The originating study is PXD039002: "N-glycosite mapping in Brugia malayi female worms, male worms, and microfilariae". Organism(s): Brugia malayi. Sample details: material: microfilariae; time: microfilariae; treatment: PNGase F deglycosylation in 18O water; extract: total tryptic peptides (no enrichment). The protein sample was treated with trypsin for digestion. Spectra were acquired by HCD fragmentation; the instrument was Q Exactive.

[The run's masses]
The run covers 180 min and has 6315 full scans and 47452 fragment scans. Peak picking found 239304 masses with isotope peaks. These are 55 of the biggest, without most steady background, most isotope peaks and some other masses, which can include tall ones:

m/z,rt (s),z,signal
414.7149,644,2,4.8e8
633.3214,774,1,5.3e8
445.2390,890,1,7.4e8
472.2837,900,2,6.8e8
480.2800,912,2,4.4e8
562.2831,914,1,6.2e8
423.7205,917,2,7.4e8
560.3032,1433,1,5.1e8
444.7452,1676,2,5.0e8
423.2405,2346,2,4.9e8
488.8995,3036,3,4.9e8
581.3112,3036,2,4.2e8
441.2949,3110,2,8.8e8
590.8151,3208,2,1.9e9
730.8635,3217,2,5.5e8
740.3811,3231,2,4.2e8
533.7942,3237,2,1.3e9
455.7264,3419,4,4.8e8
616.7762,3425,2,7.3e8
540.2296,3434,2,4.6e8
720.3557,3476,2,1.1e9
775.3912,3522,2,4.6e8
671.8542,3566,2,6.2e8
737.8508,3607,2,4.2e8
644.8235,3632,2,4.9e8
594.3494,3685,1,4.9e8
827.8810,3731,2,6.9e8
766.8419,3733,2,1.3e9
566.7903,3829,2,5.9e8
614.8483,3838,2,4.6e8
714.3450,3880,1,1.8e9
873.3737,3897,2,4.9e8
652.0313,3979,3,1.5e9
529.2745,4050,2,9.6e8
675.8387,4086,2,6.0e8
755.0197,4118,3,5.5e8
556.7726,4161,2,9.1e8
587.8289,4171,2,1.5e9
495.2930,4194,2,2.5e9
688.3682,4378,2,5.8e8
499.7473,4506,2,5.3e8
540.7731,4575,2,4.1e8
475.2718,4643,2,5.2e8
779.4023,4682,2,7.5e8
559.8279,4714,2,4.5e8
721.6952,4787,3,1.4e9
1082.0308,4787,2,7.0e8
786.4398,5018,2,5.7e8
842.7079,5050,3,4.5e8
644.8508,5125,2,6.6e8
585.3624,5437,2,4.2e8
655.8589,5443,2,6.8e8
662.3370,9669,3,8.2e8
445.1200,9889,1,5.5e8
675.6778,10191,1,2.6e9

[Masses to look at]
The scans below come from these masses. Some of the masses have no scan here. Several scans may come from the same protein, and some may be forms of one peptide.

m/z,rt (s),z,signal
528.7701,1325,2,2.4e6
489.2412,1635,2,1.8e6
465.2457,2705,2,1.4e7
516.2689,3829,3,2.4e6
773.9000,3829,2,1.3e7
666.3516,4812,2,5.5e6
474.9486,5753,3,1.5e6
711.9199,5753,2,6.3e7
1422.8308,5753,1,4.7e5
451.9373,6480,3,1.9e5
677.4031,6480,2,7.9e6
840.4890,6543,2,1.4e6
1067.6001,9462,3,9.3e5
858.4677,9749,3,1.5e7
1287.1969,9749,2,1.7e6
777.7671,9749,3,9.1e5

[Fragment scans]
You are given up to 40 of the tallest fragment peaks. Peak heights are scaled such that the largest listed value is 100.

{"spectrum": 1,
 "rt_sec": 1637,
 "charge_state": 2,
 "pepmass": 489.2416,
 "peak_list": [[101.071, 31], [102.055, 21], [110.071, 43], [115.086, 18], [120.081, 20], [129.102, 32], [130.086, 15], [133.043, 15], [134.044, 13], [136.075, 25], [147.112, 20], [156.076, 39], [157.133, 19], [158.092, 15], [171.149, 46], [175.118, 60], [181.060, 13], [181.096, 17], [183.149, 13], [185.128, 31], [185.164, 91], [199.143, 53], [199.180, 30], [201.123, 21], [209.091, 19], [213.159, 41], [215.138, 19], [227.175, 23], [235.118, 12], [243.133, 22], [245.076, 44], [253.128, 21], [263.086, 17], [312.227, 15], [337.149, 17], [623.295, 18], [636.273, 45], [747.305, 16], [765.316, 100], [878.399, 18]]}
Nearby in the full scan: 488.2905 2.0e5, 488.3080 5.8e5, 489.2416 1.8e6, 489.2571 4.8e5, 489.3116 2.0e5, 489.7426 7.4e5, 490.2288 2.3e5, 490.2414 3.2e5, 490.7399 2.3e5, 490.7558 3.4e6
Ion assignments:
* 101.071 = immonium Q
* 102.055 = immonium E
* 158.092 = y1-NH3
* 175.118 = y1
* 185.164 = a2
* 213.159 = b2
* 636.273 = y5
* 747.305 = y6-H2O
* 765.316 = y6
* 878.399 = y7
Ranking: {"VLESQMDR": 0.98}
Source protein: 26S proteasome non-ATPase regulatory subunit 1 (Bma-rpn-2, A0A4E9EYH7)

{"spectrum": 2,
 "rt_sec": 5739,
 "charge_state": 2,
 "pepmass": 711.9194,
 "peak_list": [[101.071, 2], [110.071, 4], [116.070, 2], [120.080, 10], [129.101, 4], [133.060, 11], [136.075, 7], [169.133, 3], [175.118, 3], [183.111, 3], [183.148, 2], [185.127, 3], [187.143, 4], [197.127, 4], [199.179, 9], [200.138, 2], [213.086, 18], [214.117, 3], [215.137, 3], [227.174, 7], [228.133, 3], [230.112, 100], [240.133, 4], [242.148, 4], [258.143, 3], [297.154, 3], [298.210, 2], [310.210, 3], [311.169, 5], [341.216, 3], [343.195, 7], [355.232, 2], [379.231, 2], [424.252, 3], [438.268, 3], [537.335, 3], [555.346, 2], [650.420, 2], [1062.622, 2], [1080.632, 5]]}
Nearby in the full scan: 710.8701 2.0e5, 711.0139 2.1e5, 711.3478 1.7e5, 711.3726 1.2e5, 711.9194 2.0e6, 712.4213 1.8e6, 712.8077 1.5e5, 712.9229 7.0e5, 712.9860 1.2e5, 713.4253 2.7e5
Ion assignments:
* 101.071 = immonium Q
* 133.060 = y1
* 185.127 = internal LA
* 187.143 = internal TI-CO
* 197.127 = internal TI-H2O
* 199.179 = a2
* 213.086 = y2-NH3
* 214.117 = internal GGV
* 215.137 = internal TI
* 227.174 = b2
* 228.133 = internal AGV
* 230.112 = y2
* 240.133 = internal GVT-H2O
* 242.148 = internal LAG
* 258.143 = internal GVT
* 298.210 = b3
* 310.210 = internal VLP
* 341.216 = internal LAGV
* 343.195 = y3
* 355.232 = b4
* 424.252 = y4-H2O
* 537.335 = b6-H2O
* 555.346 = b6
* 650.420 = b7-H2O
* 1062.622 = b12-H2O
* 1080.632 = b12
Ranking: {"LLAGVTIAQGGVLPN": 0.99}
Source protein: Histone H2A (Bm9762, A0A4E9FLE5)

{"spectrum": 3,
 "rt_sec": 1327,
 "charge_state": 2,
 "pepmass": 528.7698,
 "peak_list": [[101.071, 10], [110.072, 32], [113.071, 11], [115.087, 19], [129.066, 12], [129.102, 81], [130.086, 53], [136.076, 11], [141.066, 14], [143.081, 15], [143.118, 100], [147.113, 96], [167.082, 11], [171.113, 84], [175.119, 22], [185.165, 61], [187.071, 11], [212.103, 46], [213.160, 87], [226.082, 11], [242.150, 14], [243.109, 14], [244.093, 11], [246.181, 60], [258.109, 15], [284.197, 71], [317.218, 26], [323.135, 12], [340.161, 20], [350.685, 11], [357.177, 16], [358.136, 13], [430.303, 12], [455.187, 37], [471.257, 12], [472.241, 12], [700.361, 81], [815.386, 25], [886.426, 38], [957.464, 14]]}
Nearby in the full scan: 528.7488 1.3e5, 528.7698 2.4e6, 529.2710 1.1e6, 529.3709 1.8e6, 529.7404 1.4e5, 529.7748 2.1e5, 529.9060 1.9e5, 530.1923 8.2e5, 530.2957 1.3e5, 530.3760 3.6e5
Ion assignments:
* 101.071 = immonium Q
* 115.087 = internal AA-CO
* 129.102 = y1-H2O
* 130.086 = y1-NH3
* 143.081 = internal AA
* 143.118 = a2
* 147.113 = y1
* 171.113 = b2
* 187.071 = internal AD
* 212.103 = internal PN
* 242.150 = b3
* 243.109 = internal NQ
* 244.093 = internal QD
* 246.181 = y2
* 258.109 = internal AAD
* 340.161 = internal PNQ
* 350.685 = y6++
* 357.177 = b4
* 358.136 = internal NQD
* 455.187 = internal DPNQ
* 471.257 = y4-H2O
* 472.241 = y4-NH3
* 700.361 = y6
* 815.386 = y7
* 886.426 = y8
* 957.464 = y9
Ranking: {"VAADPNQDVK": 0.99}
Source protein: 26S proteasome non-ATPase regulatory subunit 1 (Bma-rpn-2, A0A4E9EYH7)

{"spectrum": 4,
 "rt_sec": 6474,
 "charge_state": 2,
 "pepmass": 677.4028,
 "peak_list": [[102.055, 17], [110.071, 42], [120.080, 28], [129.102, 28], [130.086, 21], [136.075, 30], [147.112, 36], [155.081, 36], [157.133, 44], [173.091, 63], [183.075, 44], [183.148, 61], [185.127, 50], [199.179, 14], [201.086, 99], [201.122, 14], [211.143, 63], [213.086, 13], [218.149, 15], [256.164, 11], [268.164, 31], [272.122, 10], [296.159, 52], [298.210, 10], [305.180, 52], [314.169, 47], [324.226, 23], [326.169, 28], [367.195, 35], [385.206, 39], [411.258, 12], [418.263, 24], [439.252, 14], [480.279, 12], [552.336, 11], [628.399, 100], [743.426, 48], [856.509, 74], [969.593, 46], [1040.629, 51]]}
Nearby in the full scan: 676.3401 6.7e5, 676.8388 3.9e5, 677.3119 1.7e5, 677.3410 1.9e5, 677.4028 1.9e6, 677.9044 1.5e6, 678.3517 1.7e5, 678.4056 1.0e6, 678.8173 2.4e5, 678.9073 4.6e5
Ion assignments:
* 102.055 = a1
* 129.102 = y1-H2O
* 130.086 = y1-NH3
* 147.112 = y1
* 157.133 = internal AI-CO
* 173.091 = a2
* 183.075 = b2-H2O
* 183.148 = internal PL-CO
* 185.127 = internal AI
* 201.086 = b2
* 201.122 = y2-NH3
* 211.143 = internal PL
* 213.086 = internal DP
* 218.149 = y2
* 256.164 = internal AIA
* 296.159 = b3-H2O
* 298.210 = internal IAL
* 305.180 = y3
* 314.169 = b3
* 324.226 = internal PLL
* 326.169 = internal LDP
* 367.195 = b4-H2O
* 385.206 = b4
* 411.258 = internal PLLS
* 418.263 = y4
* 439.252 = internal LLDP
* 480.279 = b5-H2O
* 628.399 = y6
* 743.426 = y7
* 856.509 = y8
* 969.593 = y9
* 1040.629 = y10
Ranking: {"EAIALLDPLLSAK": 0.99}
Source protein: 26S proteasome non-ATPase regulatory subunit 1 (Bma-rpn-2, A0A4E9EYH7)

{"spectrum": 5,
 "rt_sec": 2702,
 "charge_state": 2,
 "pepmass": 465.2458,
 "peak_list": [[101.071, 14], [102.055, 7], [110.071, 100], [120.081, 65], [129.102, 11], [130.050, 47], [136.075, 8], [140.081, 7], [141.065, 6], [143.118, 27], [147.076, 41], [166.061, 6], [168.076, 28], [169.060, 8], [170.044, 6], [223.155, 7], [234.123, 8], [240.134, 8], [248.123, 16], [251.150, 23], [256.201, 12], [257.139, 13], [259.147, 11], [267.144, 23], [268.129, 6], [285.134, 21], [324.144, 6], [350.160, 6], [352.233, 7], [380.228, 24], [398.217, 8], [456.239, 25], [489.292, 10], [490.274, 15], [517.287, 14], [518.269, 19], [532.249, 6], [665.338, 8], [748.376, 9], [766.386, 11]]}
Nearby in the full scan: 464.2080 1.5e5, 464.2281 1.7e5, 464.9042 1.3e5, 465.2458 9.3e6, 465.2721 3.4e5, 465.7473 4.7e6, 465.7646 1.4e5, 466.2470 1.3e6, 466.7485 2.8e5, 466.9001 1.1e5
Ion assignments: nothing assigned
Ranking: unknown

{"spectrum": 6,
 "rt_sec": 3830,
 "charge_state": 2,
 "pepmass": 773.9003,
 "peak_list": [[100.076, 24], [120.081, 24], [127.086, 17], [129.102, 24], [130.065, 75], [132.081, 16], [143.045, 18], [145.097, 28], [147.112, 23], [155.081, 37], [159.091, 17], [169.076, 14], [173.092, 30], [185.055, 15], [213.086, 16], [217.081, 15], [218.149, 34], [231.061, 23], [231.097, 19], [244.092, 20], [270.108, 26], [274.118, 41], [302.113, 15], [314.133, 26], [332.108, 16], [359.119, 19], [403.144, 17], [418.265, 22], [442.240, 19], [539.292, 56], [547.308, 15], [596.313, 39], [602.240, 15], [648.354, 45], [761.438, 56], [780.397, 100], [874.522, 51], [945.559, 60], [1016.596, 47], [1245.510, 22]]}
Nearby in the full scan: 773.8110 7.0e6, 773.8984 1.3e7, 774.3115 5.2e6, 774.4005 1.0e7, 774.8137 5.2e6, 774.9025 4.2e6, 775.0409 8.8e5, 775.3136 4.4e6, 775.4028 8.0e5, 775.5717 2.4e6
Ion assignments:
* 129.102 = y1-H2O
* 145.097 = a2
* 147.112 = y1
* 155.081 = b2-H2O
* 173.092 = b2
* 213.086 = internal TE-H2O
* 217.081 = internal TD
* 218.149 = y2
* 231.061 = internal DD
* 231.097 = internal TE
* 244.092 = internal DQ
* 270.108 = b3-H2O
* 332.108 = internal TDD
* 359.119 = internal DDQ
* 403.144 = b4
* 418.265 = y4
* 547.308 = y5
* 602.240 = b6
* 648.354 = y6
* 761.438 = y7
* 874.522 = y8
* 945.559 = y9
* 1016.596 = y10
Ranking: {"ATDDQAALLTETVAK": 0.99}
Source protein: 26S proteasome non-ATPase regulatory subunit 1 (Bma-rpn-2, A0A4E9EYH7)

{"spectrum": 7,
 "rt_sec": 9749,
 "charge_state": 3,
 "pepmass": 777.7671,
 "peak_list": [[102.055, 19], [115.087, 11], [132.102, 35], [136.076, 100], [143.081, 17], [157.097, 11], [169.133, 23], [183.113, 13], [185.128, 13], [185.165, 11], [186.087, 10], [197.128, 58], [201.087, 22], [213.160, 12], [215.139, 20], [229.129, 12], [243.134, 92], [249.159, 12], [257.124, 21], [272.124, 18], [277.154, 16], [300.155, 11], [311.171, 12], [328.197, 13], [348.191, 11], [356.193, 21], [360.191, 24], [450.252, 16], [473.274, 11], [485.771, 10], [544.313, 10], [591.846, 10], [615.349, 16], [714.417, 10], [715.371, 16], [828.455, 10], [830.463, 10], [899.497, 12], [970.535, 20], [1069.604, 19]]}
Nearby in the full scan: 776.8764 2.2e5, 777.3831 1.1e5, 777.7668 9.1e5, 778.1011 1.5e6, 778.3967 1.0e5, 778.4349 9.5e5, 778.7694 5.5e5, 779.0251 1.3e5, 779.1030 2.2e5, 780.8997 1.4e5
Ion assignments:
* 102.055 = immonium E
* 115.087 = internal AA-CO
* 132.102 = y1
* 136.076 = immonium Y
* 143.081 = internal AA
* 157.097 = b2
* 169.133 = internal PV-CO
* 185.128 = internal LA
* 185.165 = internal VL-CO
* 186.087 = internal GAG
* 197.128 = internal PV
* 201.087 = internal AE
* 213.160 = internal VL
* 243.134 = y2-H2O
* 249.159 = internal YL-CO
* 257.124 = internal GAGA
* 272.124 = internal AAE
* 277.154 = internal YL
* 300.155 = internal AEV
* 328.197 = a5
* 348.191 = internal YLA
* 356.193 = b5
* 360.191 = internal PVY
* 473.274 = internal PVYL
* 544.313 = internal PVYLA
* 615.349 = internal PVYLAA
* 715.371 = b8
* 828.455 = b9
* 899.497 = b10
* 970.535 = b11
* 1069.604 = b12
Ranking: {"VGAGAPVYLAAVLEYLAAEVLEL": 0.90}
Source protein: Histone H2A (Bm9762, A0A4E9FLE5)

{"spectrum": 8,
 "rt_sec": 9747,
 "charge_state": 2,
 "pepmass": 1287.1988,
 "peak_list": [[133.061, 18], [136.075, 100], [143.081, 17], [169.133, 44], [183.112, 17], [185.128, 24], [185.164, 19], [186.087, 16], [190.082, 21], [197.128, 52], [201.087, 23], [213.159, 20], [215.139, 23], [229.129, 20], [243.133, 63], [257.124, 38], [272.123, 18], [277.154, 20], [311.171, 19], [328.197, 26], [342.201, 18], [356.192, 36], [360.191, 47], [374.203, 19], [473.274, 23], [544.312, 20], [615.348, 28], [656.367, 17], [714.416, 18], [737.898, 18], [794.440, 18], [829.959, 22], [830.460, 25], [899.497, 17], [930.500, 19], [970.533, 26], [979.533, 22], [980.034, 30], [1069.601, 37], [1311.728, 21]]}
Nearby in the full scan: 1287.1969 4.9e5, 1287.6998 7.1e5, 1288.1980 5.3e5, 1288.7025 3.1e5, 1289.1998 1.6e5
Compared with scan 7, the neutral mass is about 242.10 Da heavier. Recurring here: that scan's b5, b10, b11 and b12. Shifted by that mass: scan 7's y1 to 374.203 (y4 here).
Ion assignments:
* 133.061 = y1
* 136.075 = immonium Y
* 186.087 = internal GAG
* 190.082 = y2
* 257.124 = internal GAGA
* 272.123 = internal AAE
* 328.197 = a5
* 342.201 = internal VLE
* 356.192 = b5
* 360.191 = internal PVY
* 374.203 = y4
* 473.274 = internal PVYL
* 544.312 = internal PVYLA
* 615.348 = internal PVYLAA
* 899.497 = b10
* 970.533 = b11
* 1069.601 = b12
* 1311.728 = b14
Ranking: {"VGAGAPVYLAAVLEYLAAEVLELAGN": 0.90}
Source protein: Histone H2A (Bm9762, A0A4E9FLE5)

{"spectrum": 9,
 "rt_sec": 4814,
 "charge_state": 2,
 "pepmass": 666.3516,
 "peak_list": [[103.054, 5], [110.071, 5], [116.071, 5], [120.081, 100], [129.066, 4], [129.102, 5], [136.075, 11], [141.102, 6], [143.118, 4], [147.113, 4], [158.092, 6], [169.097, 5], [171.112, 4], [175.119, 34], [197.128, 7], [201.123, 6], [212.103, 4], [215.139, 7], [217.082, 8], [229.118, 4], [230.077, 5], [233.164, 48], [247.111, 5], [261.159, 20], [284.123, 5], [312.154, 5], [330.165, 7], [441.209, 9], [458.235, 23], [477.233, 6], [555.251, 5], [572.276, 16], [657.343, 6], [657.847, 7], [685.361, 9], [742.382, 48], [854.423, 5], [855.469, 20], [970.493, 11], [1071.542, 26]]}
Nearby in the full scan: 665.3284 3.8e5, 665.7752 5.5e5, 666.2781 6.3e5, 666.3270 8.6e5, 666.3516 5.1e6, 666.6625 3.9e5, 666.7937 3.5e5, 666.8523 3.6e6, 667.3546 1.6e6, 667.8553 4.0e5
Ion assignments:
* 120.081 = immonium F
* 141.102 = internal PA-CO
* 143.118 = internal LG-CO
* 158.092 = y1-NH3
* 169.097 = internal PA
* 171.112 = internal LG
* 175.119 = y1
* 197.128 = internal LT-H2O
* 201.123 = internal DL-CO
* 212.103 = internal NP
* 215.139 = internal LT
* 217.082 = internal TD
* 229.118 = internal DL
* 233.164 = a2
* 261.159 = b2
* 284.123 = internal PAD
* 312.154 = internal LTD-H2O
* 330.165 = internal LTD
* 441.209 = y4-NH3
* 458.235 = y4
* 477.233 = b4
* 555.251 = y5-NH3
* 572.276 = y5
* 657.343 = prec-H2O++
* 657.847 = prec-H2O++ isotope
* 685.361 = y6
* 742.382 = y7
* 855.469 = y8
* 970.493 = y9
* 1071.542 = y10
Ranking: {"FLTDLGLNPADR": 0.99}
Source protein: Defective in cullin neddylation protein (bma-dcn-1, A0A0I9N576)

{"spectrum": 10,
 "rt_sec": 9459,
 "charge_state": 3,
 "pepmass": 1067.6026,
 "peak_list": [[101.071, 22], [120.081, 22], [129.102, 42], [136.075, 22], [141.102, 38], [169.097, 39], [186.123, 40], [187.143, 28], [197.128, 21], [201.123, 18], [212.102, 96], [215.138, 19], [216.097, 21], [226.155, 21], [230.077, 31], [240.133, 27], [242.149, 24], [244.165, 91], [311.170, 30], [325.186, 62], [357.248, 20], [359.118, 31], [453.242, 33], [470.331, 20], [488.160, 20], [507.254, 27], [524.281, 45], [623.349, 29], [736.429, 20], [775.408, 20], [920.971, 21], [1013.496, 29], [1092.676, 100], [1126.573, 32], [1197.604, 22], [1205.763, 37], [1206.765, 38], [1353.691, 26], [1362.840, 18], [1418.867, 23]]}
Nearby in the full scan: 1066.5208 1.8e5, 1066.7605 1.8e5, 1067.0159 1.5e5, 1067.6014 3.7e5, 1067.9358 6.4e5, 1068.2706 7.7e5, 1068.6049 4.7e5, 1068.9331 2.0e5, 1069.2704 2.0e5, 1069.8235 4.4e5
Ion assignments:
* 101.071 = immonium Q
* 129.102 = y1-H2O
* 226.155 = y2-H2O
* 230.077 = b2
* 242.149 = internal LAG
* 244.165 = y2
* 325.186 = internal LPN
* 357.248 = y3
* 359.118 = b3
* 453.242 = internal PNIQ
* 470.331 = y4
* 488.160 = b4
* 507.254 = b8++
* 524.281 = internal PNIQA
* 623.349 = internal PNIQAV
* 775.408 = b14-H2O++
* 1013.496 = b8
* 1092.676 = y10
* 1126.573 = b9
* 1197.604 = b10
* 1205.763 = y11
* 1206.765 = y11 isotope
* 1353.691 = b12
* 1418.867 = y14
Ranking: {"NDEELNK(+57.02)LLAGVTISQGGVLPNIQAVLLPK": 0.35, "another sequence or form": 0.65}
Source protein: a variant or close relative of Histone H2A (Bm9762, A0A4E9FLE5), if the peptide is right

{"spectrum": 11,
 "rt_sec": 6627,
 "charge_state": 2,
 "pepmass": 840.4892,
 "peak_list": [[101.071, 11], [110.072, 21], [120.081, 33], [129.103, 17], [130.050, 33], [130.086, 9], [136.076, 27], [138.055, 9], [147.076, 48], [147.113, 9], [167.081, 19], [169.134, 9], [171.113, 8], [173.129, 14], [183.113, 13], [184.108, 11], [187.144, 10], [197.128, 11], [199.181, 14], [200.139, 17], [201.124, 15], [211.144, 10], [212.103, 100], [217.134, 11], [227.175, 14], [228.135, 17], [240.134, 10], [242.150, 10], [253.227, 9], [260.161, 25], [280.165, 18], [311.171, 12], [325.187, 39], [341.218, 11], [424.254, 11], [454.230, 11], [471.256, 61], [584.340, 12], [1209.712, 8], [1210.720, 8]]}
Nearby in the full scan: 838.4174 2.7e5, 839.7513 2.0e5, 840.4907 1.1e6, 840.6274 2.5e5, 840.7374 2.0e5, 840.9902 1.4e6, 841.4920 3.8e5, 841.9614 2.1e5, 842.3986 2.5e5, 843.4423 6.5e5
Ion assignments:
* 101.071 = immonium Q
* 130.050 = y1-NH3
* 147.076 = y1
* 199.181 = a2
* 227.175 = b2
* 228.135 = internal AGV
* 242.150 = y2-H2O
* 260.161 = y2
* 325.187 = internal LPN
* 341.218 = internal LAGV
* 424.254 = internal VLPN
* 454.230 = y4-NH3
* 471.256 = y4
* 584.340 = y5
* 1209.712 = b13
* 1210.720 = b13 isotope
Ranking: {"LLAGVTISQGGVLPNIQ": 0.90}
Source protein: a variant or close relative of Histone H2A (Bm9762, A0A4E9FLE5)

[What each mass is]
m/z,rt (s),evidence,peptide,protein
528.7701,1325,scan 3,VAADPNQDVK,Bma-rpn-2
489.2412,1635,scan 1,VLESQMDR,Bma-rpn-2
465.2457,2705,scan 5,no label,-
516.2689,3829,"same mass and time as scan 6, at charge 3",ATDDQAALLTETVAK,Bma-rpn-2
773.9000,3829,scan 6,ATDDQAALLTETVAK,Bma-rpn-2
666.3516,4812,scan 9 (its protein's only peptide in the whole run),FLTDLGLNPADR,bma-dcn-1 (rests on one peptide)
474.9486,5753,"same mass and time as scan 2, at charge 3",LLAGVTIAQGGVLPN,Histone H2A (A0A4E9FLE5)
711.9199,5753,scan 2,LLAGVTIAQGGVLPN,Histone H2A (A0A4E9FLE5)
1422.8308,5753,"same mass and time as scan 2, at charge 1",LLAGVTIAQGGVLPN,Histone H2A (A0A4E9FLE5)
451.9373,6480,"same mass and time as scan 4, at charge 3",EAIALLDPLLSAK,Bma-rpn-2
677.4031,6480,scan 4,EAIALLDPLLSAK,Bma-rpn-2
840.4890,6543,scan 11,LLAGVTISQGGVLPNIQ,a variant or close relative of Histone H2A (A0A4E9FLE5)
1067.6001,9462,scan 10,NDEELNK(+57.02)LLAGVTISQGGVLPNIQAVLLPK (only a guess),"a variant or close relative of Histone H2A (A0A4E9FLE5), if the peptide is right"
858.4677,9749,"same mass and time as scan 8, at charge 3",VGAGAPVYLAAVLEYLAAEVLELAGN,Histone H2A (A0A4E9FLE5)
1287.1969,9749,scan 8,VGAGAPVYLAAVLEYLAAEVLELAGN,Histone H2A (A0A4E9FLE5)
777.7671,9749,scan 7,VGAGAPVYLAAVLEYLAAEVLEL,Histone H2A (A0A4E9FLE5)

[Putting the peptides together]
- Scans 1, 3, 4 and 6: 4 peptides of 26S proteasome non-ATPase regulatory subunit 1 (Bma-rpn-2, A0A4E9EYH7). These scans cover residues 189-211, 695-704 and 756-768 of its 1085 residues.
- Scans 2, 7, 8 and 11: 4 peptides of Histone H2A (Bm9762, A0A4E9FLE5) or of its close relatives. Scan 10 may belong here too.